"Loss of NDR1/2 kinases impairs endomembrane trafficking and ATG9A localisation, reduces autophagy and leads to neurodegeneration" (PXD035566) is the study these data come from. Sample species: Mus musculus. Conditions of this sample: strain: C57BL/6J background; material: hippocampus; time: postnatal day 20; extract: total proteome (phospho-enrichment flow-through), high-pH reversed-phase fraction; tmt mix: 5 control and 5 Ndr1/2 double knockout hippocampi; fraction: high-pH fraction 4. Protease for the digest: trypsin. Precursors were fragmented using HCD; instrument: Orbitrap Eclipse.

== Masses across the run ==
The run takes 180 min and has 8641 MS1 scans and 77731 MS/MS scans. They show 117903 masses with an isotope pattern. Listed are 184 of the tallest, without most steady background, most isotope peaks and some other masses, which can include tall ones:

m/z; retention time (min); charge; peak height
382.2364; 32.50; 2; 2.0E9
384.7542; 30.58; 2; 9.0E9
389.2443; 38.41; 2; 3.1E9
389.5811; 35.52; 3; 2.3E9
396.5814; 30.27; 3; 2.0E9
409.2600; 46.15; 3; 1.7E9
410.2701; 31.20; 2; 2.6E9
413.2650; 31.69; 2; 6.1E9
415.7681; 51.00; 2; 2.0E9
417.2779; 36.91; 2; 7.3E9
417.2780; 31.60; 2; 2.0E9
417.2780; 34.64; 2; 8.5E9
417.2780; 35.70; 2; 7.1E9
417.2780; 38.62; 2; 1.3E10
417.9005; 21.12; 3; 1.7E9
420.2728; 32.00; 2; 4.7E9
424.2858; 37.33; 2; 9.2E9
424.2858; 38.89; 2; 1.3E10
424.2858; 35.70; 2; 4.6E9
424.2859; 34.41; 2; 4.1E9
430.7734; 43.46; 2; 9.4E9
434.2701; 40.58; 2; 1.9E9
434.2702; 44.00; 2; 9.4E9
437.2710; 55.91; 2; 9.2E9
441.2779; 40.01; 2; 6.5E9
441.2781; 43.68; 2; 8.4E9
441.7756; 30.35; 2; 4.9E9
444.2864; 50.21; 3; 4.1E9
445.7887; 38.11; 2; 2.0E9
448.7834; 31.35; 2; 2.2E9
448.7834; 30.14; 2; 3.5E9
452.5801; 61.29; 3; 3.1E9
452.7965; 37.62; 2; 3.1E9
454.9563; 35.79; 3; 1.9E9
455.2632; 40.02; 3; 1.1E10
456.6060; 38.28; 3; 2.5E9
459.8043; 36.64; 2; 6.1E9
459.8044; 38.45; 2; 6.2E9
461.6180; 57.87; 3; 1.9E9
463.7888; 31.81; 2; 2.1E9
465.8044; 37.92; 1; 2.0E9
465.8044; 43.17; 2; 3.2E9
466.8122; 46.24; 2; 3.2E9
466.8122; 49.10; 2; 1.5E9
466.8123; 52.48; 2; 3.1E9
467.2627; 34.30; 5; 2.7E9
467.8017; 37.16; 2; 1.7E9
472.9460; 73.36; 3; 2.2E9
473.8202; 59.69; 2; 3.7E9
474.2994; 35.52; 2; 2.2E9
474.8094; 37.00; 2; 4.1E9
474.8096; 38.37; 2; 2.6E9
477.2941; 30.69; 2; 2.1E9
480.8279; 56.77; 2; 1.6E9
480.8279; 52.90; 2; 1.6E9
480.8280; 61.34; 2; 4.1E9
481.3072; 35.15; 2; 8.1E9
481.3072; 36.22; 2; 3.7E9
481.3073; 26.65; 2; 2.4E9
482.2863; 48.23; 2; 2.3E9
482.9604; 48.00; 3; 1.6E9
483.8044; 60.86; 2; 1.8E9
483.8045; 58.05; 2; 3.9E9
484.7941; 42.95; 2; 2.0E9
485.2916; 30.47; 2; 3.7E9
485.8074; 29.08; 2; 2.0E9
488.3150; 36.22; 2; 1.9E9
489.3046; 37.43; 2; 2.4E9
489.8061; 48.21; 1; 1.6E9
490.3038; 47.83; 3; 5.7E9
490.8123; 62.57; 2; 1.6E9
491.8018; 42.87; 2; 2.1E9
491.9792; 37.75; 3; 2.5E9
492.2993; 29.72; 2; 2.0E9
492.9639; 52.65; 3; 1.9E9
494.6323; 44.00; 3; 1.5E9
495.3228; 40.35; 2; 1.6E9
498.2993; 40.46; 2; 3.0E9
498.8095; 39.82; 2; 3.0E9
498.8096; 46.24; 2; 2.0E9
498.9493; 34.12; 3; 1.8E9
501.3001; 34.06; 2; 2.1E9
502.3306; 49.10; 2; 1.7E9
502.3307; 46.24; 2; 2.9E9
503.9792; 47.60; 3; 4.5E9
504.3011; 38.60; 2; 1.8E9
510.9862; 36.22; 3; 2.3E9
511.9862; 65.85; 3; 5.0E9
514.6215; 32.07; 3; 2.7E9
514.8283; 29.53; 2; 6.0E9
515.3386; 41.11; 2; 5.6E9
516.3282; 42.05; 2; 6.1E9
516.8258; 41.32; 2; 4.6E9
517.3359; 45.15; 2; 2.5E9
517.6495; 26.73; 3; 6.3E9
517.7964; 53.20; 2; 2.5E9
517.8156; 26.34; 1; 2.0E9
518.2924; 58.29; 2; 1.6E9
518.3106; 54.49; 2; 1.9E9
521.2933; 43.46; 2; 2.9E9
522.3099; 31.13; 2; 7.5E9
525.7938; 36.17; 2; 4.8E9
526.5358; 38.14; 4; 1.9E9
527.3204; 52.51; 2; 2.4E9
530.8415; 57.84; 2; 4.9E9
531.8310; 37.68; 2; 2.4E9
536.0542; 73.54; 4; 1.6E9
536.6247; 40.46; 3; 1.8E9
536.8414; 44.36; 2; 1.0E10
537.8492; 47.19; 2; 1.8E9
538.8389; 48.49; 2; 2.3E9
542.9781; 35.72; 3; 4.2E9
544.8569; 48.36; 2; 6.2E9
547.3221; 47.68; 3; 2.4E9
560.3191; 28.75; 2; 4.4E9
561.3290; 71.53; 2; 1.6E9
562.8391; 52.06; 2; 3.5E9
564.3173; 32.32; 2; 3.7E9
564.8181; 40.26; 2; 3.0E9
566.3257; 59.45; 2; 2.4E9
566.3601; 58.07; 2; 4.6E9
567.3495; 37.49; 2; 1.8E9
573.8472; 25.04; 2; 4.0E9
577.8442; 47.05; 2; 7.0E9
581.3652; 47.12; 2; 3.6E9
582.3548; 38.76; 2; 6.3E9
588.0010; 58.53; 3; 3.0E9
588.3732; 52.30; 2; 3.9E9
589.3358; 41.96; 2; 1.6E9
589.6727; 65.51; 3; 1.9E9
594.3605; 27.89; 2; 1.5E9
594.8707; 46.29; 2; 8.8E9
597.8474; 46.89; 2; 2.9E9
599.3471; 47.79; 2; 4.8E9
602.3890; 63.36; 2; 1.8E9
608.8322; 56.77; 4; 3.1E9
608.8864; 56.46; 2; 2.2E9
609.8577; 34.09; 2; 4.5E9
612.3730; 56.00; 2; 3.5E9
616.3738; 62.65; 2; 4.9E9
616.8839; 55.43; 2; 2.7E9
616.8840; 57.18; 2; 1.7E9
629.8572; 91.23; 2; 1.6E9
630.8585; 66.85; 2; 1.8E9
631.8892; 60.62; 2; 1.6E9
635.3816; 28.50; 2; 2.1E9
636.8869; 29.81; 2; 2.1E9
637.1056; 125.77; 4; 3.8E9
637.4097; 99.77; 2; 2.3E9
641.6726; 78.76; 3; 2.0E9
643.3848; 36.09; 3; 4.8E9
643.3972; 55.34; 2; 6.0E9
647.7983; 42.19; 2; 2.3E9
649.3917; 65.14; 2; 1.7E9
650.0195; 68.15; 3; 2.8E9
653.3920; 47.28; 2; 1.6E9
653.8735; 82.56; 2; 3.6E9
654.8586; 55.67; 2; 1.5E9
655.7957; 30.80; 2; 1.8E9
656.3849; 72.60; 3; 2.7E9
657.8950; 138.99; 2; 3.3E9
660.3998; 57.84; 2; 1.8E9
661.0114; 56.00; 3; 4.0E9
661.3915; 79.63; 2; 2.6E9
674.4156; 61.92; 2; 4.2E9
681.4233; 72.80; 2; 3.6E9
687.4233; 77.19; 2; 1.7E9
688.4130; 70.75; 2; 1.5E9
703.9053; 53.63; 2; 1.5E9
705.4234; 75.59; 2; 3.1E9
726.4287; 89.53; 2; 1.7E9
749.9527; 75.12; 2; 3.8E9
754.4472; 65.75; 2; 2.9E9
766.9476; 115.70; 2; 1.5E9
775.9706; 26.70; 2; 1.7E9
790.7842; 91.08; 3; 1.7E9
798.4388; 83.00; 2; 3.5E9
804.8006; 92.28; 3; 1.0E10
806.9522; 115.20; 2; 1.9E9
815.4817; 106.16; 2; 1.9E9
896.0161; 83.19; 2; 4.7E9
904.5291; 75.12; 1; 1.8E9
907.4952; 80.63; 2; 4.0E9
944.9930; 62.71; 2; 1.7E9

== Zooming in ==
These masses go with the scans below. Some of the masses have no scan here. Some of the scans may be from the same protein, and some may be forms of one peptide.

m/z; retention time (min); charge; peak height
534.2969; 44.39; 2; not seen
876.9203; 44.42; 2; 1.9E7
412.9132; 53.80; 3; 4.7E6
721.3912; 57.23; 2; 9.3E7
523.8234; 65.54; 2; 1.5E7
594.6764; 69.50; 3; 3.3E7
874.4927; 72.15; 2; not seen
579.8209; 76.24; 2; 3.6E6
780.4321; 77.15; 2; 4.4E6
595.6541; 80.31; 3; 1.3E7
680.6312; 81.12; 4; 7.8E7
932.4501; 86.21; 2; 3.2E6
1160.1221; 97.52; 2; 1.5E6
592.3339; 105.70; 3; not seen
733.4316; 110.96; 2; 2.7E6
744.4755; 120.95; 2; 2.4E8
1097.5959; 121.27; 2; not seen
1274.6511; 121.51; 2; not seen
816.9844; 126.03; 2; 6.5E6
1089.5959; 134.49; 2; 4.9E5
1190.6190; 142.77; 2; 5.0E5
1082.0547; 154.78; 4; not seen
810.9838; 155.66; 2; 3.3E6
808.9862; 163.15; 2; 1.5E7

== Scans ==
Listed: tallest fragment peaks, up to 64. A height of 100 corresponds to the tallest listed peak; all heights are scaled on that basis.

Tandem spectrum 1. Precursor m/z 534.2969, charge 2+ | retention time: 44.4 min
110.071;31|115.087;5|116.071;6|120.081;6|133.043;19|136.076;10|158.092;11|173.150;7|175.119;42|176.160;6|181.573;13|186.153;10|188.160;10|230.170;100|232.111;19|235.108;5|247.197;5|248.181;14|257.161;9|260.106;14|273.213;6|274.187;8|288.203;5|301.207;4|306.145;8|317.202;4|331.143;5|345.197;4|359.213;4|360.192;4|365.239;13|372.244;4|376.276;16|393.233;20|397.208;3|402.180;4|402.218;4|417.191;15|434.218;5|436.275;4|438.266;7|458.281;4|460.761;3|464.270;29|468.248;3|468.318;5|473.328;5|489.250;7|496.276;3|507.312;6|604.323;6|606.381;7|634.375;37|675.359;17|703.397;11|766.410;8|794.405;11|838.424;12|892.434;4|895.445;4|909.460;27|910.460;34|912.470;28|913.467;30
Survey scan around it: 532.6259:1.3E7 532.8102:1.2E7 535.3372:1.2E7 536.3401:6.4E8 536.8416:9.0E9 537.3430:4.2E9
Marked peaks: [(133.043, "Imm-C(cam)"), (136.076, "Imm-Y"), (158.092, "y1-NH3"), (175.119, "y1"), (230.170, "whole tag"), (257.161, "y2-NH3"), (274.187, "y2"), (331.143, "AVC[Carbamidomethyl] internal"), (365.239, "a1"), (393.233, "b1"), (402.180, "AAVC[Carbamidomethyl] internal"), (417.191, "y3-NH3"), (434.218, "y3"), (436.275, "a2"), (464.270, "b2"), (507.312, "a3"), (604.323, "y5"), (606.381, "a4"), (634.375, "b4"), (675.359, "y6"), (766.410, "a5"), (794.405, "b5")]
Ranking: {"[TMT6plex]-YAAVC[Carbamidomethyl]VR": "98%"}

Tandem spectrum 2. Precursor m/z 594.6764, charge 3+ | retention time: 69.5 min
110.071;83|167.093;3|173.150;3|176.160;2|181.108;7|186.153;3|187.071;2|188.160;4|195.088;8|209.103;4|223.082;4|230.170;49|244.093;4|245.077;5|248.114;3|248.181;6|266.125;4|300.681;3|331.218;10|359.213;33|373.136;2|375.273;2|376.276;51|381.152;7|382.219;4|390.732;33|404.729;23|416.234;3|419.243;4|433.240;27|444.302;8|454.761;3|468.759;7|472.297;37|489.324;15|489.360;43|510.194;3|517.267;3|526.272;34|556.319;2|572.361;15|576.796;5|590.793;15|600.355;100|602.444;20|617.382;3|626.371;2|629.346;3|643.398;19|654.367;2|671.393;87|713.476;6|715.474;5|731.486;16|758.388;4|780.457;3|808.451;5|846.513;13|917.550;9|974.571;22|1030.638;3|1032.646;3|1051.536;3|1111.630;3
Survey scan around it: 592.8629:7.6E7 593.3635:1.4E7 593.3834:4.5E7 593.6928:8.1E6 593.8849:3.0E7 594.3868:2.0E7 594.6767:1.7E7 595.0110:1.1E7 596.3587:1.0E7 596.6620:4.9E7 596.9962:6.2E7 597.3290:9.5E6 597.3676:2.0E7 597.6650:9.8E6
Marked peaks: [(110.071, "Imm-H"), (167.093, "HG-CO internal"), (181.108, "AH-CO internal"), (187.071, "AD internal"), (195.088, "HG internal"), (209.103, "AH internal"), (230.170, "whole tag"), (244.093, "GAD internal"), (245.077, "DE internal"), (266.125, "AHG internal"), (331.218, "a1"), (359.213, "b1"), (373.136, "GADE internal"), (376.276, "y1"), (381.152, "HGAD internal"), (404.729, "b5^2"), (433.240, "b6^2"), (444.302, "a2"), (468.759, "b7^2"), (472.297, "b2"), (489.360, "y2"), (517.267, "b8-H2O^2"), (526.272, "b8^2"), (556.319, "y8^2"), (572.361, "a3"), (590.793, "b9^2"), (600.355, "b3"), (602.444, "y3"), (643.398, "a4"), (654.367, "b4-NH3"), (671.393, "b4"), (713.476, "y4-H2O"), (731.486, "y4"), (780.457, "a5"), (808.451, "b5"), (846.513, "y5"), (917.550, "y6"), (974.571, "y7"), (1051.536, "b8"), (1111.630, "y8")]
Ranking: {"[TMT6plex]-ELQAHGADELLK[TMT6plex]": "99%"}

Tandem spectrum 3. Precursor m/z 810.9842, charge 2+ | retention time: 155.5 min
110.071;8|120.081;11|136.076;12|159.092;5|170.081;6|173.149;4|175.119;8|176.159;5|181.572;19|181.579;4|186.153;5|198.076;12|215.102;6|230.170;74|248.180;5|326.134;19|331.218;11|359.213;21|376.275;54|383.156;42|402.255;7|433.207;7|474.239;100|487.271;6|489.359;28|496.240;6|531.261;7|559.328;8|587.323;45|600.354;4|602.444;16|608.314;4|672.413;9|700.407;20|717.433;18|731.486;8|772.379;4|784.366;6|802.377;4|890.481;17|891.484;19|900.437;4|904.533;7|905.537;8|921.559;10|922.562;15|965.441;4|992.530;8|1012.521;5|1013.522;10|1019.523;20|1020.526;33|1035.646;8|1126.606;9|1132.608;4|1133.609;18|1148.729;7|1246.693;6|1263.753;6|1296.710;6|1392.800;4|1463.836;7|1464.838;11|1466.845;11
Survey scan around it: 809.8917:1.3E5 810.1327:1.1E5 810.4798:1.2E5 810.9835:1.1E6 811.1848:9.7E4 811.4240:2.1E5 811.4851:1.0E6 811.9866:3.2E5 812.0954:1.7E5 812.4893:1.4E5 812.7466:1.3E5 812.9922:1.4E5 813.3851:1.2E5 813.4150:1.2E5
Marked peaks: [(159.092, "Imm-W"), (230.170, "whole tag"), (331.218, "a1"), (359.213, "b1"), (376.275, "y1"), (433.207, "IW[Trp->Kynurenin]E internal"), (474.239, "b2"), (489.359, "y2"), (559.328, "a3"), (587.323, "b3"), (602.444, "y3"), (672.413, "a4"), (700.407, "b4"), (731.486, "y4"), (890.481, "b5"), (891.484, "b5 M+1"), (904.533, "y5-NH3"), (921.559, "y5"), (1019.523, "b6"), (1132.608, "b7")]
Ranking: {"[TMT6plex]-EDLIW[Trp->Kynurenin]EILK[TMT6plex]": "90%"}

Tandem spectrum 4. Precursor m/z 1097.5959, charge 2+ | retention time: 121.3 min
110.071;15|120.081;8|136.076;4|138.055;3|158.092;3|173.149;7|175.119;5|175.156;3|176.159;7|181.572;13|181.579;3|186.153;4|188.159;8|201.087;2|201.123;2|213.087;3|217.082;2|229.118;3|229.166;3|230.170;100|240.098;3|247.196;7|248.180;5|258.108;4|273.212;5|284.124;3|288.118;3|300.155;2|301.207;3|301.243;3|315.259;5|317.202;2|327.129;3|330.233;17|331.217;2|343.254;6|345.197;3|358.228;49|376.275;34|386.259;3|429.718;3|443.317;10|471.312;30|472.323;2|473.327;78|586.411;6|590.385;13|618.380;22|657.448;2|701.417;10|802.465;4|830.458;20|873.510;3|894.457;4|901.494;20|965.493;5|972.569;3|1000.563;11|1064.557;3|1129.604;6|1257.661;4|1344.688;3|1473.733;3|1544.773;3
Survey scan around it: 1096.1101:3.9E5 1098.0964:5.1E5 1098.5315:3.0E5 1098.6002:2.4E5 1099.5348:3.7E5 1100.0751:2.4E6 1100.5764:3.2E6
Marked peaks: [(120.081, "Imm-F"), (201.087, "EA internal"), (201.123, "VE-CO internal"), (217.082, "SE internal"), (229.118, "VE internal"), (230.170, "whole tag"), (240.098, "EQ-H2O internal"), (258.108, "EQ internal"), (288.118, "SEA internal"), (300.155, "EAV internal"), (330.233, "a1"), (358.228, "b1"), (376.275, "y1"), (443.317, "a2"), (471.312, "b2"), (473.327, "y2"), (586.411, "y3"), (590.385, "a3"), (618.380, "b3"), (657.448, "y4"), (701.417, "b4-CH4SO"), (830.458, "b5-CH4SO"), (894.457, "b5"), (901.494, "b6-CH4SO"), (965.493, "b6"), (1000.563, "b7-CH4SO"), (1064.557, "b7"), (1129.604, "b8-CH4SO"), (1257.661, "b9-CH4SO"), (1344.688, "b10-CH4SO"), (1473.733, "b11-CH4SO"), (1544.773, "b12-CH4SO")]
Ranking: {"[TMT6plex]-QLFM[Oxidation]EAVEQSEALPK[TMT6plex]": "99%"}

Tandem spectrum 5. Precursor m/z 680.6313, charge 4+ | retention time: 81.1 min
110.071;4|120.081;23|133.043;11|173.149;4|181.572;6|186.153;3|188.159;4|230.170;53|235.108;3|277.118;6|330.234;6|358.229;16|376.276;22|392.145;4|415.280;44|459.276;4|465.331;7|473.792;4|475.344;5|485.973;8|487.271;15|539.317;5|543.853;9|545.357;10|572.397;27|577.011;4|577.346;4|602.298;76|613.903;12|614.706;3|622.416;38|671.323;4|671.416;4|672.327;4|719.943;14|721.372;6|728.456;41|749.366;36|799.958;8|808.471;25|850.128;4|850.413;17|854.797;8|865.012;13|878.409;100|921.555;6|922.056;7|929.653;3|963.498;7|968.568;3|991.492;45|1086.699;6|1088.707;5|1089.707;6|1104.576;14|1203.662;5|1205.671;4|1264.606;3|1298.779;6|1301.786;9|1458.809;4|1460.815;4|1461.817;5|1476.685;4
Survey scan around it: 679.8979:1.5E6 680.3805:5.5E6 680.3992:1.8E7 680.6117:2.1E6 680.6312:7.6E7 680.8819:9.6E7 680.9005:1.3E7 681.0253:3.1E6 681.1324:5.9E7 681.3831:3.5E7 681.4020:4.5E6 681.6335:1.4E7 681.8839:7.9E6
Marked peaks: [(120.081, "Imm-F"), (133.043, "Imm-C(cam)"), (230.170, "whole tag"), (277.118, "FE internal"), (330.234, "a1"), (358.229, "b1"), (376.276, "y1"), (392.145, "EDF internal"), (415.280, "y7^3"), (459.276, "a2"), (465.331, "y4^2"), (475.344, "y2"), (485.973, "y9^3"), (487.271, "b2"), (539.317, "y10^3"), (572.397, "y3"), (577.011, "y11^3"), (577.346, "y11^3 M+1"), (602.298, "b3"), (613.903, "y7-NH3^2"), (614.706, "y12^3"), (622.416, "y7^2"), (671.416, "y8-NH3^2"), (719.943, "y9-NH3^2"), (721.372, "a4"), (728.456, "y9^2"), (749.366, "b4"), (799.958, "y10-NH3^2"), (808.471, "y10^2"), (850.413, "a5"), (865.012, "y11^2"), (878.409, "b5"), (921.555, "y12^2"), (922.056, "y12^2 M+1"), (929.653, "y4"), (963.498, "a6"), (991.492, "b6"), (1104.576, "b7"), (1264.606, "b8"), (1476.685, "b10")]
Ranking: {"[TMT6plex]-QEDFELLC[Carbamidomethyl]PDGTRK[TMT6plex]PVK[TMT6plex]": "99%"}

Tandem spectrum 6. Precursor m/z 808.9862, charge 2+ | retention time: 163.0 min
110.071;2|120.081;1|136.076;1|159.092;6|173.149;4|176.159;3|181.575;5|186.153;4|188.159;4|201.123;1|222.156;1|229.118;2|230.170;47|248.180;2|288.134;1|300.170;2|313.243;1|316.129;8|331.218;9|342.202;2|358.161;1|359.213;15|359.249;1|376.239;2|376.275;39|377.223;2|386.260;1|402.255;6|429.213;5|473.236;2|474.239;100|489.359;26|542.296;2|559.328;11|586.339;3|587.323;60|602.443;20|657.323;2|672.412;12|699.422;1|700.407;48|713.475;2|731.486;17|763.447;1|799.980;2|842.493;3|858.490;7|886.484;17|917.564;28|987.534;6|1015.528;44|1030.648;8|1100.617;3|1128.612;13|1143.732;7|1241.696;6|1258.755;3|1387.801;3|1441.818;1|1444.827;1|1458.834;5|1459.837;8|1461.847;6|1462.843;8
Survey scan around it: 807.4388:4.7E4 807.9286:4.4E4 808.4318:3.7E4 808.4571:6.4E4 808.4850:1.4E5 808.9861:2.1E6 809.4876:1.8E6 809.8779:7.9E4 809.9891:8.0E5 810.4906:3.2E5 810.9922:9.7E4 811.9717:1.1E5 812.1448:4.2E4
Against scan 3, this peptide measures about 4.00 Da lighter. Recurring here: that scan's b1, b2, b3, b4, y1, y2, y3 and y4. Shifted by that mass: that scan's b5 to 886.484, b6 to 1015.528, b7 to 1128.612, y5 to 917.564.
Marked peaks: [(159.092, "Imm-W"), (201.123, "DL-CO internal"), (229.118, "DL internal"), (230.170, "whole tag"), (288.134, "WE-CO internal"), (300.170, "IW internal"), (316.129, "WE internal"), (331.218, "a1"), (342.202, "DLI internal"), (359.213, "b1"), (359.249, "y1-NH3"), (376.275, "y1"), (429.213, "IWE internal"), (474.239, "b2"), (489.359, "y2"), (542.296, "LIWE internal"), (559.328, "a3"), (587.323, "b3"), (602.443, "y3"), (672.412, "a4"), (700.407, "b4"), (713.475, "y4-H2O"), (731.486, "y4"), (799.980, "parent-H2O^2"), (858.490, "a5"), (886.484, "b5"), (917.564, "y5"), (987.534, "a6"), (1015.528, "b6"), (1030.648, "y6"), (1100.617, "a7"), (1128.612, "b7"), (1143.732, "y7"), (1241.696, "b8"), (1258.755, "y8")]
Ranking: {"[TMT6plex]-EDLIWEILK[TMT6plex]": "99%"}

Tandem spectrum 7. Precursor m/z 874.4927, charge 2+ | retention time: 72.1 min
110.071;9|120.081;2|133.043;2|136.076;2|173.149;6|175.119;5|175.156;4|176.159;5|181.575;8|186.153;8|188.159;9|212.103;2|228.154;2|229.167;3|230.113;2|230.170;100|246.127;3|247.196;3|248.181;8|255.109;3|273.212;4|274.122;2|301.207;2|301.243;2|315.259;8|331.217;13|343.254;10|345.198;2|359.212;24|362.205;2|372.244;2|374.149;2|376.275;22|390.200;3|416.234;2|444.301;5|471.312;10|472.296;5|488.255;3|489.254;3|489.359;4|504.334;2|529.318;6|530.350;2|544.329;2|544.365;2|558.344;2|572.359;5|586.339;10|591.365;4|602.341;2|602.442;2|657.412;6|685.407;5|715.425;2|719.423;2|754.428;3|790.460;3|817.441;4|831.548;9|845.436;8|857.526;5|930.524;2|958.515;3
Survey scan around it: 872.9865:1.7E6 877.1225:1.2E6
Marked peaks: [(133.043, "Imm-C(cam)"), (230.170, "whole tag"), (331.217, "a1"), (359.212, "b1"), (374.149, "GGVC[Carbamidomethyl] internal"), (376.275, "y1"), (444.301, "a2"), (472.296, "b2"), (504.334, "y2"), (529.318, "b3"), (558.344, "a4"), (586.339, "b4"), (591.365, "y3"), (657.412, "a5"), (685.407, "b5"), (719.423, "y4"), (790.460, "y5"), (817.441, "a6"), (845.436, "b6"), (930.524, "a7"), (958.515, "b7")]
Ranking: {"[TMT6plex]-EIGGVC[Carbamidomethyl]IAQSQK[TMT6plex]": "99%"}

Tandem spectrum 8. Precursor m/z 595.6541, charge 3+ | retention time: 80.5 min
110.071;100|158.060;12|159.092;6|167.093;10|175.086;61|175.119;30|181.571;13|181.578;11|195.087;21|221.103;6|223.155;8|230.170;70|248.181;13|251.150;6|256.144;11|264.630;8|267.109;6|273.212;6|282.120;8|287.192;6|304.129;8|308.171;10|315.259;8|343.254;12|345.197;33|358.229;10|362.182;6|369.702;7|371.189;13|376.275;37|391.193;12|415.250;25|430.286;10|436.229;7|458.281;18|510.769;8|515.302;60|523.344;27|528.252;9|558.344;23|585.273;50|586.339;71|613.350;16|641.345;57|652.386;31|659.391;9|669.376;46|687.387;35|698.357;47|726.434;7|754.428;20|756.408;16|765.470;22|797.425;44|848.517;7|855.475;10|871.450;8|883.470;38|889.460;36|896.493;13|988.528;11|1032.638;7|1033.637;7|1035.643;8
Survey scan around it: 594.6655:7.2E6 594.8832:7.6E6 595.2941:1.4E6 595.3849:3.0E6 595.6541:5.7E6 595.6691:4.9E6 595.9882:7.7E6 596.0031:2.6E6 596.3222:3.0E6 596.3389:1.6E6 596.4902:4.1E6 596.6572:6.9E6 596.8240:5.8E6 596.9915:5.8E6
Marked peaks: [(110.071, "Imm-H"), (159.092, "Imm-W"), (167.093, "GH-CO internal"), (175.119, "y1"), (195.087, "GH internal"), (230.170, "whole tag"), (264.630, "y4^2"), (282.120, "GHS internal"), (304.129, "TW[Oxidation] internal"), (308.171, "LGH internal"), (345.197, "b1"), (391.193, "y3"), (430.286, "a2"), (458.281, "b2"), (515.302, "b3"), (528.252, "y4"), (558.344, "a4"), (585.273, "y5"), (586.339, "b4"), (659.391, "a5"), (669.376, "b5-H2O"), (687.387, "b5"), (698.357, "y6"), (797.425, "y7"), (871.450, "b6-H2O"), (889.460, "b6"), (896.493, "y8"), (988.528, "b7")]
Ranking: {"[TMT6plex]-DLGATW[Oxidation]VVLGHSER": "90%"}

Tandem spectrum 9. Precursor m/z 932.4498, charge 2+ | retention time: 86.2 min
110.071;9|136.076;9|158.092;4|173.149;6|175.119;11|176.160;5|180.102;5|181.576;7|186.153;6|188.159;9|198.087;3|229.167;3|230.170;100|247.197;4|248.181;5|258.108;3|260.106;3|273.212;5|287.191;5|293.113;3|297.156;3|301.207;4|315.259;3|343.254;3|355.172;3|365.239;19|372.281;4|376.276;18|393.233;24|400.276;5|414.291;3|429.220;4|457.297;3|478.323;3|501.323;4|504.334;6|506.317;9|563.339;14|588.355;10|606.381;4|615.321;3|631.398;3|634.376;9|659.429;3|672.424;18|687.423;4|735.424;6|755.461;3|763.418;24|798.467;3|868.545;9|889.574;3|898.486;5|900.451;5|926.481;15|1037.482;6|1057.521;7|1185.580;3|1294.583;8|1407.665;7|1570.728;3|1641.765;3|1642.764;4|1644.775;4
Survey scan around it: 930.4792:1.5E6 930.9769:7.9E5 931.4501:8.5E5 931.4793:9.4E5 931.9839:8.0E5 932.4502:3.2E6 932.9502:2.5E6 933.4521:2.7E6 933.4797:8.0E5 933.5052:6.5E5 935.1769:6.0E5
Marked peaks: [(136.076, "Imm-Y"), (158.092, "y1-NH3"), (175.119, "y1"), (230.170, "whole tag"), (258.108, "GAE internal"), (365.239, "a1"), (393.233, "b1"), (429.220, "y4-CH4SO"), (478.323, "a2"), (506.317, "b2"), (563.339, "b3"), (606.381, "a4"), (615.321, "y6-CH4SO"), (634.376, "b4"), (735.424, "a5"), (763.418, "b5"), (898.486, "a6"), (900.451, "parent-CH4SO^2"), (926.481, "b6"), (1037.482, "y9-CH4SO"), (1057.521, "b7"), (1185.580, "b8"), (1294.583, "y12-CH4SO"), (1407.665, "y13-CH4SO")]
Ranking: {"[TMT6plex]-YLGAEYMQSVGNM[Oxidation]R": "98%"}

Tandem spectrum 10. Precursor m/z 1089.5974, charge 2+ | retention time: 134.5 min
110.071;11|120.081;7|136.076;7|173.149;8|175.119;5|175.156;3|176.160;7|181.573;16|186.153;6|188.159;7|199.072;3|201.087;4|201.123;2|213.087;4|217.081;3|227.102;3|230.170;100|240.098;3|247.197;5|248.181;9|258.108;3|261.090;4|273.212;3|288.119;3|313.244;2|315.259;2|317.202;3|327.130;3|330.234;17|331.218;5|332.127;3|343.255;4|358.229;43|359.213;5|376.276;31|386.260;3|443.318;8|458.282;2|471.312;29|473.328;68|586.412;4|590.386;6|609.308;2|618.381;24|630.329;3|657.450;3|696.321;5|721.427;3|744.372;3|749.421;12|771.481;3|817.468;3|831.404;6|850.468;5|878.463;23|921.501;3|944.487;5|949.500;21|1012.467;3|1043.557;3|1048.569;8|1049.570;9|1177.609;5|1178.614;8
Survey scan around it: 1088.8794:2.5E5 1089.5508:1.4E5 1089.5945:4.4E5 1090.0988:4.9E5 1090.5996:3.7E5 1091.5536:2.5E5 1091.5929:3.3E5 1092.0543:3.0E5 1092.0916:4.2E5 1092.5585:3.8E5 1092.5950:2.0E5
Compared with scan 4, this peptide measures about 16.00 Da lighter. The peaks in common include that scan's b1, b2, b3, y1, y2, y3 and y4. Shifted by that mass: scan 4's b5 to 878.463, b6 to 949.500, b7 to 1048.569.
Marked peaks: [(120.081, "Imm-F"), (199.072, "SE-H2O internal"), (201.087, "EA internal"), (217.081, "SE internal"), (230.170, "whole tag"), (240.098, "EQ-H2O internal"), (258.108, "EQ internal"), (261.090, "ME internal"), (288.119, "SEA internal"), (330.234, "a1"), (332.127, "MEA internal"), (358.229, "b1"), (376.276, "y1"), (443.318, "a2"), (471.312, "b2"), (473.328, "y2"), (586.412, "y3"), (590.386, "a3"), (618.381, "b3"), (657.450, "y4"), (721.427, "a4"), (749.421, "b4"), (850.468, "a5"), (878.463, "b5"), (921.501, "a6"), (949.500, "b6"), (1048.569, "b7"), (1049.570, "b7 M+1"), (1177.609, "b8")]
Ranking: {"[TMT6plex]-QLFMEAVEQSEALPK[TMT6plex]": "99%"}

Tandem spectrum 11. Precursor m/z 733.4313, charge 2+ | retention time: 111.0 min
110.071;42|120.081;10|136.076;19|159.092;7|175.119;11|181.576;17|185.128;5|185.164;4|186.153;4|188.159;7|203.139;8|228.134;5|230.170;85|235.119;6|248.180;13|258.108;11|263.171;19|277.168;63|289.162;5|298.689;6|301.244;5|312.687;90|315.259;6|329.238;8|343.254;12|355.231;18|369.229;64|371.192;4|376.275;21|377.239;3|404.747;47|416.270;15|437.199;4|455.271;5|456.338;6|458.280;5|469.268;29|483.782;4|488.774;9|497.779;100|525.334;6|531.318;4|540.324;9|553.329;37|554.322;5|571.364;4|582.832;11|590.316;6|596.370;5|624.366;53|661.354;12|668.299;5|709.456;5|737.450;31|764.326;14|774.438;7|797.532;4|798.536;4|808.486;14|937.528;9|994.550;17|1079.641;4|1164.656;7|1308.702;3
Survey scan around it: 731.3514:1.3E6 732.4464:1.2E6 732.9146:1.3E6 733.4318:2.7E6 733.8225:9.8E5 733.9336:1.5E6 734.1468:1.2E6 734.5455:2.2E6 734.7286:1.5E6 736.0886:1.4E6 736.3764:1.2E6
Marked peaks: [(110.071, "Imm-H"), (185.128, "y2-H2O"), (203.139, "y2"), (228.134, "GLG internal"), (230.170, "whole tag"), (258.108, "AEG internal"), (301.244, "a1"), (329.238, "b1"), (371.192, "LAEG internal"), (404.747, "b6^2"), (416.270, "b2"), (469.268, "b7^2"), (488.774, "b8-H2O^2"), (497.779, "b8^2"), (525.334, "a3"), (553.329, "b3"), (554.322, "b9^2"), (582.832, "b10^2"), (596.370, "a4"), (624.366, "b4"), (709.456, "a5"), (737.450, "b5"), (808.486, "b6"), (937.528, "b7"), (994.550, "b8"), (1164.656, "b10")]
Ranking: {"[TMT6plex]-VSHALAEGLGVIA": "99%"}

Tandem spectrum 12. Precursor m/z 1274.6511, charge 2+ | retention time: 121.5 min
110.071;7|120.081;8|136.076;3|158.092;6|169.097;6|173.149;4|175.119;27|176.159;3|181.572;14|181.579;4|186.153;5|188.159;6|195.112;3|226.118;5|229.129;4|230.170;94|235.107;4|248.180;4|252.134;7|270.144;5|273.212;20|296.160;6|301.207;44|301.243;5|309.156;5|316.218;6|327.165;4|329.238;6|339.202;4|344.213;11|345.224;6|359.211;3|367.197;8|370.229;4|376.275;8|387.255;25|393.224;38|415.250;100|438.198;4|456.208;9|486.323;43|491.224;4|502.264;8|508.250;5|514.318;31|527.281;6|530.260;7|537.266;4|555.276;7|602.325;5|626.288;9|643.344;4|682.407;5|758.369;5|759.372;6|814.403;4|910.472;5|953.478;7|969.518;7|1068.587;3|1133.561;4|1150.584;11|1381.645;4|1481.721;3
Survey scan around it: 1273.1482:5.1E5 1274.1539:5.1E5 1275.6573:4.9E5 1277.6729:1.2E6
Marked peaks: [(120.081, "Imm-F"), (136.076, "Imm-Y"), (158.092, "y1-NH3"), (169.097, "PA internal"), (175.119, "y1"), (195.112, "PP internal"), (226.118, "PAG internal"), (229.129, "y2-NH3"), (230.170, "whole tag"), (235.107, "AY internal"), (252.134, "PTA-H2O internal"), (270.144, "PTA internal"), (273.212, "a1"), (296.160, "PPT internal"), (301.207, "b1"), (327.165, "PAGT internal"), (367.197, "APPT internal"), (387.255, "a2"), (393.224, "y3"), (415.250, "b2"), (456.208, "PAGTE internal"), (486.323, "a3"), (491.224, "y4-NH3"), (508.250, "y4"), (514.318, "b3"), (530.260, "PPTAY internal"), (555.276, "PAGTEV internal"), (643.344, "PPTAYI internal"), (682.407, "b5"), (969.518, "b8"), (1068.587, "b9"), (1133.561, "y10-NH3"), (1150.584, "y10"), (1381.645, "y12")]
Ranking: {"[TMT6plex]-ANVPAGTEVVC[Carbamidomethyl]APPTAYIDFAR": "99%"}

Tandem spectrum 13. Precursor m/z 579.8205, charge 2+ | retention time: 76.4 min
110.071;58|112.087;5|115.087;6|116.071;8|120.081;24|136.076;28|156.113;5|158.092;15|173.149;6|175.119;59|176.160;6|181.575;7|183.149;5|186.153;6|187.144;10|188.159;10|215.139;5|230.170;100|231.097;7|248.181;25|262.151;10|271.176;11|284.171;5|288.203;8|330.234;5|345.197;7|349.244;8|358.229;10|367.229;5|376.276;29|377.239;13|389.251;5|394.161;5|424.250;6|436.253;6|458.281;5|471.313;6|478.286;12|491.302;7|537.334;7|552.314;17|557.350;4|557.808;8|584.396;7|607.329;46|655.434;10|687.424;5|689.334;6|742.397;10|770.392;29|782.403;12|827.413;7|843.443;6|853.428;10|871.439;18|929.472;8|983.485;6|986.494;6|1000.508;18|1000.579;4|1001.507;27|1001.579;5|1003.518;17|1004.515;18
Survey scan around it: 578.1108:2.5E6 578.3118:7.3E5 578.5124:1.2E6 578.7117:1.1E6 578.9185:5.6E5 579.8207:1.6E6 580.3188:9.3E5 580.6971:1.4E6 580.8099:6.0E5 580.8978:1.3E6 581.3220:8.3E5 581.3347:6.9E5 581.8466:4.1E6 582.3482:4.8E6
Marked peaks: [(112.087, "Imm-R-NH3"), (120.081, "Imm-F"), (136.076, "Imm-Y"), (158.092, "y1-NH3"), (175.119, "y1"), (230.170, "whole tag"), (271.176, "y2-NH3"), (288.203, "y2"), (349.244, "a1"), (377.239, "b1"), (389.251, "y3"), (394.161, "TEY internal"), (478.286, "b2"), (552.314, "y4"), (607.329, "b3"), (742.397, "a4"), (770.392, "b4"), (782.403, "y6"), (843.443, "a5"), (853.428, "b5-H2O"), (871.439, "b5")]
Ranking: {"[TMT6plex]-FTEYTLR": "99%"}

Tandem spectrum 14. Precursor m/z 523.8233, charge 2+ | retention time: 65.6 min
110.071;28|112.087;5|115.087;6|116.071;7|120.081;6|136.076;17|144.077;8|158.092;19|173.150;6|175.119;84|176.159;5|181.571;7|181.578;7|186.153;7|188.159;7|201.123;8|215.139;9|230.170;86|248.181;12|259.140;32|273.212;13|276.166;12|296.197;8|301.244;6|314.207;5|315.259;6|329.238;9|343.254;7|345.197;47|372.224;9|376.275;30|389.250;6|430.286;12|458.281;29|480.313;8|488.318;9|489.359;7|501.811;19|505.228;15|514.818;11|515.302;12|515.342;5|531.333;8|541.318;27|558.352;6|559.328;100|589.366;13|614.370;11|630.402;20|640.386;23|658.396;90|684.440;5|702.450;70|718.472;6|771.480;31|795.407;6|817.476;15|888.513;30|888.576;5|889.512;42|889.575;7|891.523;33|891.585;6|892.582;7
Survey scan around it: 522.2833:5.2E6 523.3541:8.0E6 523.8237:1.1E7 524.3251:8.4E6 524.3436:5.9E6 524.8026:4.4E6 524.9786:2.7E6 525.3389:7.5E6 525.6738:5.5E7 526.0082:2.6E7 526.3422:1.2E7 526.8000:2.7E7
Marked peaks: [(112.087, "Imm-R-NH3"), (158.092, "y1-NH3"), (175.119, "y1"), (201.123, "TV internal"), (215.139, "LT internal"), (230.170, "whole tag"), (259.140, "y2-NH3"), (276.166, "y2"), (296.197, "LTV-H2O internal"), (314.207, "LTV internal"), (345.197, "b1"), (372.224, "y3-NH3"), (389.250, "y3"), (430.286, "a2"), (458.281, "b2"), (488.318, "y4"), (514.818, "parent-H2O^2"), (531.333, "a3"), (541.318, "b3-H2O"), (559.328, "b3"), (589.366, "y5"), (630.402, "a4"), (640.386, "b4-H2O"), (658.396, "b4"), (684.440, "y6-H2O"), (702.450, "y6"), (771.480, "b5")]
Ranking: {"[TMT6plex]-DLTVITR": "99%"}

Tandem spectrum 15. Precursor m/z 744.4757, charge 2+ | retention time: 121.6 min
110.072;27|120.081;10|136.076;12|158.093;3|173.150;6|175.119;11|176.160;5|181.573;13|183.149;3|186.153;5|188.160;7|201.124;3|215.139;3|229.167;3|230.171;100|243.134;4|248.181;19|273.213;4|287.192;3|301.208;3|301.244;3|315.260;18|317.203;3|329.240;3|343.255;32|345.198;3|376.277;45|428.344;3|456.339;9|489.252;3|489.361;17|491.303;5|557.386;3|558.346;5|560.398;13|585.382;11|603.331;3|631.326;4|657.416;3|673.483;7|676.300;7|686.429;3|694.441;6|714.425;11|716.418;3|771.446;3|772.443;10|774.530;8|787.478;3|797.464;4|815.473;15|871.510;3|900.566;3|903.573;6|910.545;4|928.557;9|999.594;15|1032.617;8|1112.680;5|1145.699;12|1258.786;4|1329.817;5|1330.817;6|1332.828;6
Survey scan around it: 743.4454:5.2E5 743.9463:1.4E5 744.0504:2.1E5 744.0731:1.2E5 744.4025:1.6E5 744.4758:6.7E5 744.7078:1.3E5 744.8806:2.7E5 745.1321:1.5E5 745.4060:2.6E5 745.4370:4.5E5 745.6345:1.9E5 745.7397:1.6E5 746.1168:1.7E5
Marked peaks: [(215.139, "TL internal"), (230.171, "whole tag"), (243.134, "IE internal"), (315.260, "a1"), (343.255, "b1"), (376.277, "y1"), (428.344, "a2"), (456.339, "b2"), (489.361, "y2"), (557.386, "a3"), (560.398, "y3"), (585.382, "b3"), (673.483, "y4"), (686.429, "a4"), (714.425, "b4"), (774.530, "y5"), (787.478, "a5"), (797.464, "b5-H2O"), (815.473, "b5"), (900.566, "a6"), (903.573, "y6"), (910.545, "b6-H2O"), (928.557, "b6"), (999.594, "b7"), (1032.617, "y7"), (1112.680, "b8"), (1145.699, "y8")]
Ranking: {"[TMT6plex]-IIEETLALK[TMT6plex]": "99%"}

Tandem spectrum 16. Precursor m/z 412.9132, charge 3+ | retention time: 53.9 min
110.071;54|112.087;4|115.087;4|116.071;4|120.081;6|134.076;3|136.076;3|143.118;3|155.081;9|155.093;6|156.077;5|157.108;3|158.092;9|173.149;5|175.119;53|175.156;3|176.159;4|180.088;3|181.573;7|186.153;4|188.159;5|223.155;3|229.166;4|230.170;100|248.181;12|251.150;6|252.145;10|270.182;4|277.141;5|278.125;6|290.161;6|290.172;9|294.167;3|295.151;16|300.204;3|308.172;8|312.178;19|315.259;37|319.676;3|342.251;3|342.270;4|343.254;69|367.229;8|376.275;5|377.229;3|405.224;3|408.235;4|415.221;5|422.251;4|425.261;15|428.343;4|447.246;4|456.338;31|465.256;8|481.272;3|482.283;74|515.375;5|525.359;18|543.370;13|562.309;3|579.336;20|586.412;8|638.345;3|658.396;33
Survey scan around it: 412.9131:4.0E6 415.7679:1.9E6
Marked peaks: [(110.071, "Imm-H"), (112.087, "Imm-R-NH3"), (155.081, "PG internal"), (157.108, "y1-H2O"), (158.092, "y1-NH3"), (175.119, "y1"), (223.155, "LH-CO internal"), (230.170, "whole tag"), (251.150, "LH internal"), (290.172, "y5^2"), (294.167, "y2-H2O"), (295.151, "y2-NH3"), (308.172, "GLH internal"), (312.178, "y2"), (315.259, "a1"), (343.254, "b1"), (405.224, "PGLH internal"), (408.235, "y3-NH3"), (425.261, "y3"), (428.343, "a2"), (456.338, "b2"), (465.256, "y4-NH3"), (482.283, "y4"), (515.375, "a3"), (525.359, "b3-H2O"), (543.370, "b3"), (562.309, "y5-NH3"), (579.336, "y5"), (658.396, "b4")]
Ranking: {"[TMT6plex]-ILSDPGLHR": "99%"}

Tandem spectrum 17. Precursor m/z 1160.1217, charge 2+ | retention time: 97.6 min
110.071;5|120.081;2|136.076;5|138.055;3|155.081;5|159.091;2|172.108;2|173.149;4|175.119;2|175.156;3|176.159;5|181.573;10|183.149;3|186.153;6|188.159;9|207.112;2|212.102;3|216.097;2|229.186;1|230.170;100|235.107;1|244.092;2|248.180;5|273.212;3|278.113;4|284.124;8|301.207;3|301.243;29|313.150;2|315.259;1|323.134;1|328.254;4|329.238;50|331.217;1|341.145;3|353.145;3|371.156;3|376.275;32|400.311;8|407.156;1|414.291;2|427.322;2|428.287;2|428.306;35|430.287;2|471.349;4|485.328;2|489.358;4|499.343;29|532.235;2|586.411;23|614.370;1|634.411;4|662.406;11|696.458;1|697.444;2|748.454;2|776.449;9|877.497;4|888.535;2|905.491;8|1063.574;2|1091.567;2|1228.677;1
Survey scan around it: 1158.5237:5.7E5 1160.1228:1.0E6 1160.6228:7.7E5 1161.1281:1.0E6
Marked peaks: [(136.076, "Imm-Y"), (155.081, "GP internal"), (159.091, "Imm-W"), (207.112, "AY-CO internal"), (212.102, "GPG internal"), (216.097, "SQ internal"), (230.170, "whole tag"), (235.107, "AY internal"), (244.092, "NE internal"), (278.113, "YN internal"), (284.124, "PGE internal"), (301.243, "a1"), (313.150, "SQP internal"), (329.238, "b1"), (341.145, "GPGE internal"), (371.156, "PGES internal"), (376.275, "y1"), (400.311, "a2"), (407.156, "YNE internal"), (428.306, "b2"), (471.349, "a3"), (489.358, "y2"), (499.343, "b3"), (586.411, "y3"), (634.411, "a4"), (662.406, "b4"), (696.458, "y4-H2O"), (697.444, "y4-NH3"), (748.454, "a5"), (776.449, "b5"), (877.497, "a6"), (888.535, "y6"), (905.491, "b6"), (1063.574, "a7"), (1091.567, "b7"), (1228.677, "y10")]
Ranking: {"[TMT6plex]-VVAYNEWGPGESSQPIK[TMT6plex]": "99%"}

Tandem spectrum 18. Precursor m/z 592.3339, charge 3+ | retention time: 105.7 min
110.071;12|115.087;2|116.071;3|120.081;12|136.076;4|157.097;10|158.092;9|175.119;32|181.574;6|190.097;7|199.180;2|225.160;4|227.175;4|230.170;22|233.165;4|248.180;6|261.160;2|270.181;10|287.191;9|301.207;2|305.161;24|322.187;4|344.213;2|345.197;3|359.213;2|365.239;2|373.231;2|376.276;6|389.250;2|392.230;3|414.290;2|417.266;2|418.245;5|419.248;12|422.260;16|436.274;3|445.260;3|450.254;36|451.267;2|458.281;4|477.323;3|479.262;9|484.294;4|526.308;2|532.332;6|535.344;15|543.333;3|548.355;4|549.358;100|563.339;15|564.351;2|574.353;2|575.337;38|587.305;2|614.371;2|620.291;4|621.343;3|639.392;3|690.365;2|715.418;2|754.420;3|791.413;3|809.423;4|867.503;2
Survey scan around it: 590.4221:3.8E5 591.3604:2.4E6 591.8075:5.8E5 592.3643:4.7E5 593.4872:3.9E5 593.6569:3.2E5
Marked peaks: [(110.071, "Imm-H"), (136.076, "Imm-Y"), (158.092, "y1-NH3"), (175.119, "y1"), (230.170, "whole tag"), (345.197, "b1"), (389.250, "y3"), (458.281, "b2"), (526.308, "y4"), (621.343, "b3"), (639.392, "y5"), (690.365, "b4-H2O"), (754.420, "y6"), (791.413, "b5-H2O"), (809.423, "b5"), (867.503, "y7")]
Ranking: {"[TMT6plex]-DIYSTVIDIHTLR": "99%"}

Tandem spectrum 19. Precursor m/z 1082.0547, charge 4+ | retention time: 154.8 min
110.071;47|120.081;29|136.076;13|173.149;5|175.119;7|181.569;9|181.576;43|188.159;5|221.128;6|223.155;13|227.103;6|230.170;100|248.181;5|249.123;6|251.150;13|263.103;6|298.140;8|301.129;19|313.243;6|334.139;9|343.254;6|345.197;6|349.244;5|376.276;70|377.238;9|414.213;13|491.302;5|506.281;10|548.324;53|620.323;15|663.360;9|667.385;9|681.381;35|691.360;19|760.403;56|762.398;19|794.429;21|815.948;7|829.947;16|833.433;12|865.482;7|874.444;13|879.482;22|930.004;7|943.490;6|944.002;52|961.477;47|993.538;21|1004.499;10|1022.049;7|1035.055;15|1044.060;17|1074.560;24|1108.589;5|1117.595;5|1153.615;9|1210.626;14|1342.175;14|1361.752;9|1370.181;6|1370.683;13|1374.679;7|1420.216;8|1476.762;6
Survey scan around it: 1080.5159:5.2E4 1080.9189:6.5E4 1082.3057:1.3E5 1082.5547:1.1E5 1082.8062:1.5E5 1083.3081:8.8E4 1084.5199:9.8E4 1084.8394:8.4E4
Marked peaks: [(110.071, "Imm-H"), (120.081, "Imm-F"), (136.076, "Imm-Y"), (221.128, "TF-CO internal"), (223.155, "HI-CO internal"), (227.103, "PE internal"), (230.170, "whole tag"), (249.123, "TF internal"), (251.150, "HI internal"), (263.103, "DF internal"), (298.140, "PEA internal"), (301.129, "YH internal"), (334.139, "FAD internal"), (349.244, "a1"), (376.276, "y1"), (377.238, "b1"), (414.213, "LYH internal"), (491.302, "y2"), (506.281, "b2"), (548.324, "y3"), (620.323, "b3"), (663.360, "a4"), (681.381, "b9^2"), (691.360, "b4"), (760.403, "y5"), (762.398, "b5"), (794.429, "b11^2"), (829.947, "b12^2"), (833.433, "b6"), (874.444, "y6"), (879.482, "b13^2"), (944.002, "b14^2"), (961.477, "y7"), (993.538, "b15^2"), (1004.499, "b8"), (1035.055, "b16-H2O^2"), (1044.060, "b16^2"), (1074.560, "y8"), (1108.589, "b17-H2O^2"), (1117.595, "b17^2"), (1210.626, "b19^2"), (1361.752, "b9"), (1370.181, "b22^2"), (1370.683, "b22^2 M+1"), (1374.679, "y10")]
Ranking: {"[TMT6plex]-FENAAAGNK[TMT6plex]PEAVEVTFADFDGVLYHISNPN[Deamidated]GDK[TMT6plex]": "99%"}

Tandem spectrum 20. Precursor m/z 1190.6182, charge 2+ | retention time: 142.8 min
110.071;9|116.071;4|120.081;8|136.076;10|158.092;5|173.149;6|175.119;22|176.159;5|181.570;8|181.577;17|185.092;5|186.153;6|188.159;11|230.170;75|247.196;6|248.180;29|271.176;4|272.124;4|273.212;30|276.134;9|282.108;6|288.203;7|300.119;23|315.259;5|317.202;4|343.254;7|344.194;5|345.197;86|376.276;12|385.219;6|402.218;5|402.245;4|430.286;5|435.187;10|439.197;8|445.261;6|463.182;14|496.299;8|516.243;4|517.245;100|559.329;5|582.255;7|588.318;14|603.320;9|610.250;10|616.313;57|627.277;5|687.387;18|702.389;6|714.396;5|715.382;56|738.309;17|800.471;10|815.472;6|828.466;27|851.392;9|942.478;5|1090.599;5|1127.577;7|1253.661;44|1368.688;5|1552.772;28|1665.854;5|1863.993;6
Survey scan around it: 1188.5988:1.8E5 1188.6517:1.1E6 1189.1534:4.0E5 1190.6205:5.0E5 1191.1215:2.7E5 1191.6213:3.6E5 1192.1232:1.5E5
Marked peaks: [(120.081, "Imm-F"), (136.076, "Imm-Y"), (158.092, "y1-NH3"), (175.119, "y1"), (185.092, "PS internal"), (230.170, "whole tag"), (271.176, "y2-NH3"), (272.124, "GDV internal"), (276.134, "FQ internal"), (282.108, "PSD-H2O internal"), (288.203, "y2"), (300.119, "PSD internal"), (317.202, "a1"), (345.197, "b1"), (385.219, "y3-NH3"), (402.218, "b2"), (402.245, "y3"), (439.197, "YFQ internal"), (463.182, "PSDY internal"), (517.245, "b3"), (588.318, "a4"), (603.320, "y6"), (610.250, "PSDYF internal"), (616.313, "b4"), (687.387, "a5"), (702.389, "y7"), (715.382, "b5"), (738.309, "PSDYFQ internal"), (800.471, "a6"), (815.472, "y8"), (828.466, "b6"), (1090.599, "y10"), (1127.577, "b9"), (1253.661, "y11"), (1368.688, "y12"), (1552.772, "y14"), (1665.854, "y15"), (1863.993, "y17")]
Ranking: {"[TMT6plex]-N[Deamidated]GDVVIPSDYFQIVGGSNLR": "99%"}

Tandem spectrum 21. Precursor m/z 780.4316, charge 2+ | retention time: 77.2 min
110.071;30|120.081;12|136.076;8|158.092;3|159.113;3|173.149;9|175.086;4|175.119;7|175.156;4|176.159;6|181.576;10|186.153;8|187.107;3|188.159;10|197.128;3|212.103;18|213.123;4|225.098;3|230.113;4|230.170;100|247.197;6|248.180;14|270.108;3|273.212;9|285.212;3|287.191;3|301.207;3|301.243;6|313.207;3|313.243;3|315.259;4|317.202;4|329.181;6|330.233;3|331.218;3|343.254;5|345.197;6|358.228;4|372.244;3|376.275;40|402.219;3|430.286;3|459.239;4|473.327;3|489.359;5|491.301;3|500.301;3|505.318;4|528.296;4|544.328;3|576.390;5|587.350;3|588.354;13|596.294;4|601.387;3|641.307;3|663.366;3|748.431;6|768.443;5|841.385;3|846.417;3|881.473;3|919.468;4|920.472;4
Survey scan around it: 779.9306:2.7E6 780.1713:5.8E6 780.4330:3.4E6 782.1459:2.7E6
Marked peaks: no ion series assigned
Ranking: no peptide assigned

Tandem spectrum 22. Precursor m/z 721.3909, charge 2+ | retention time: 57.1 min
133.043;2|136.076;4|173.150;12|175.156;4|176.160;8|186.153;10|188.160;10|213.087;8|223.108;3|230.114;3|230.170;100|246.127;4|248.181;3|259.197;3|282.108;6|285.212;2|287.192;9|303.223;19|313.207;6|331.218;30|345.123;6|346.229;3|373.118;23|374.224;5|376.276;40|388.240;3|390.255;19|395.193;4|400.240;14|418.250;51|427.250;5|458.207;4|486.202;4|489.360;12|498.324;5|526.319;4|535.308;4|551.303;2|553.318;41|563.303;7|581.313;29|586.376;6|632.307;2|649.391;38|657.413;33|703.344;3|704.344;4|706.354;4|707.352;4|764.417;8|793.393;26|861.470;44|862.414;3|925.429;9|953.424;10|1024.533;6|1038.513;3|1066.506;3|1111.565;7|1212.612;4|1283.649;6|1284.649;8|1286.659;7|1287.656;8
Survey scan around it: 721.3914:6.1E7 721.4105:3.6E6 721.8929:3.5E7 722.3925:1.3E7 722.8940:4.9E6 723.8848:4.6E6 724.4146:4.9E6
Marked peaks: [(133.043, "Imm-C(cam)"), (136.076, "Imm-Y"), (213.087, "PD internal"), (230.170, "whole tag"), (303.223, "a1"), (331.218, "b1"), (373.118, "PDC[Carbamidomethyl] internal"), (376.276, "y1"), (390.255, "a2"), (400.240, "b2-H2O"), (418.250, "b2"), (486.202, "PDC[Carbamidomethyl]I internal"), (489.360, "y2"), (553.318, "a3"), (563.303, "b3-H2O"), (581.313, "b3"), (649.391, "y3"), (764.417, "y4"), (793.393, "b5"), (861.470, "y5"), (925.429, "a6"), (953.424, "b6"), (1024.533, "y6"), (1038.513, "a7"), (1066.506, "b7"), (1111.565, "y7")]
Ranking: {"[TMT6plex]-TSYPDC[Carbamidomethyl]IK[TMT6plex]": "99%"}

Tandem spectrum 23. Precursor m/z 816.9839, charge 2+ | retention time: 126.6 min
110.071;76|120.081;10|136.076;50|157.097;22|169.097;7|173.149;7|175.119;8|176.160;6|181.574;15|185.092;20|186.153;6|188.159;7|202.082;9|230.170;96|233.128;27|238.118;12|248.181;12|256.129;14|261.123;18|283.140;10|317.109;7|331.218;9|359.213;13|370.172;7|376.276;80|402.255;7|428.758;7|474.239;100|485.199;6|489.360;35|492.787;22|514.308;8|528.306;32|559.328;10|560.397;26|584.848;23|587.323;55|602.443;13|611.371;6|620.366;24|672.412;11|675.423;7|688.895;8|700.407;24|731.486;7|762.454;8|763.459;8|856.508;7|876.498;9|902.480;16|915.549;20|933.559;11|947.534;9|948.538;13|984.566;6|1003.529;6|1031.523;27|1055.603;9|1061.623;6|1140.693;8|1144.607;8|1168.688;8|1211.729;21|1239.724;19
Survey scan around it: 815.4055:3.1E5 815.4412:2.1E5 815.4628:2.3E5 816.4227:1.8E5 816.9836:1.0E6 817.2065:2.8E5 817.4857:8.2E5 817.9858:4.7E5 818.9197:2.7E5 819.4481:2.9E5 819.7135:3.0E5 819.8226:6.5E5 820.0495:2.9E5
Against scan 6, this peptide measures about 16.00 Da heavier. The peaks in common include that scan's b1, b2, b3, b4, y1, y2, y3 and y4. Moved by the same mass: that scan's b5 to 902.480, b6 to 1031.523, b7 to 1144.607, y5 to 933.559.
Marked peaks: [(230.170, "whole tag"), (331.218, "a1"), (359.213, "b1"), (376.276, "y1"), (474.239, "b2"), (489.360, "y2"), (559.328, "a3"), (587.323, "b3"), (602.443, "y3"), (672.412, "a4"), (700.407, "b4"), (731.486, "y4"), (902.480, "b5"), (915.549, "y5-H2O"), (933.559, "y5"), (1003.529, "a6"), (1031.523, "b6"), (1144.607, "b7")]
Ranking: {"[TMT6plex]-EDLIW[Oxidation]EILK[TMT6plex]": "90%"}

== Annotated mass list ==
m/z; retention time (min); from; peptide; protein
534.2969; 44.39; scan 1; [TMT6plex]-YAAVC[Carbamidomethyl]VR; Tango2
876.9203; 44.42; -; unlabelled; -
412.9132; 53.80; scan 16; [TMT6plex]-ILSDPGLHR; Dcc
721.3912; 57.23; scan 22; [TMT6plex]-TSYPDC[Carbamidomethyl]IK[TMT6plex]; Tf
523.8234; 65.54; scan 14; [TMT6plex]-DLTVITR; Dcc
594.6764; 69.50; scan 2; [TMT6plex]-ELQAHGADELLK[TMT6plex]; Arpc2
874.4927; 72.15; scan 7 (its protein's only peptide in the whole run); [TMT6plex]-EIGGVC[Carbamidomethyl]IAQSQK[TMT6plex]; Grm8 (rests on one peptide)
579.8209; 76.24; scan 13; [TMT6plex]-FTEYTLR; Dcc
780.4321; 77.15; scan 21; unlabelled; -
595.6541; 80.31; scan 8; [TMT6plex]-DLGATW[Oxidation]VVLGHSER; Tpi1
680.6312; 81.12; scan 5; [TMT6plex]-QEDFELLC[Carbamidomethyl]PDGTRK[TMT6plex]PVK[TMT6plex]; Tf
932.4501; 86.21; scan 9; [TMT6plex]-YLGAEYMQSVGNM[Oxidation]R; Tf
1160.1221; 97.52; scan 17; [TMT6plex]-VVAYNEWGPGESSQPIK[TMT6plex]; Dcc
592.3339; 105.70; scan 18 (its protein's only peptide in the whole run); [TMT6plex]-DIYSTVIDIHTLR; Tmem200a (rests on one peptide)
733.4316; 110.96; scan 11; [TMT6plex]-VSHALAEGLGVIA; Tpi1
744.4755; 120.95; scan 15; [TMT6plex]-IIEETLALK[TMT6plex]; Arpc2
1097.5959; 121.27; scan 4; [TMT6plex]-QLFM[Oxidation]EAVEQSEALPK[TMT6plex]; Tango2
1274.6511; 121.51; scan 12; [TMT6plex]-ANVPAGTEVVC[Carbamidomethyl]APPTAYIDFAR; Tpi1
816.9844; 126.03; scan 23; [TMT6plex]-EDLIW[Oxidation]EILK[TMT6plex]; Tf
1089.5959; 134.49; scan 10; [TMT6plex]-QLFMEAVEQSEALPK[TMT6plex]; Tango2
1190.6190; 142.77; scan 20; [TMT6plex]-N[Deamidated]GDVVIPSDYFQIVGGSNLR; Dcc
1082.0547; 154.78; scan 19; [TMT6plex]-FENAAAGNK[TMT6plex]PEAVEVTFADFDGVLYHISNPN[Deamidated]GDK[TMT6plex]; Arpc2
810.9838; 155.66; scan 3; [TMT6plex]-EDLIW[Trp->Kynurenin]EILK[TMT6plex]; Tf
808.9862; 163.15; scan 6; [TMT6plex]-EDLIWEILK[TMT6plex]; Tf

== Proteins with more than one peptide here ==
- Scans 1, 4 and 10: 2 peptides of Transport and Golgi organization 2 homolog (Tango2, P54797). These scans cover residues 172-186 and 224-230 of its 276 residues.
- Scans 2, 15 and 19: 3 peptides of Actin-related protein 2/3 complex subunit 2 (Arpc2, Q9CVB6). These scans cover residues 10-52 and 66-77 of its 300 residues.
- Scans 3, 5, 6, 9, 22 and 23: 4 peptides of Serotransferrin (Tf, Q921I1). These scans cover residues 62-69, 279-287, 576-592 and 668-681 of its 697 residues.
- Scans 8, 11 and 12: 3 peptides of Triosephosphate isomerase (Tpi1, P17751). These scans cover residues 32-53, 86-99 and 114-126 of its 249 residues.
- Scans 13, 14, 16, 17 and 20: 5 peptides of Netrin receptor DCC (Dcc, P70211). These scans cover residues 230-238, 367-386, 502-518, 591-597 and 950-956 of its 1447 residues.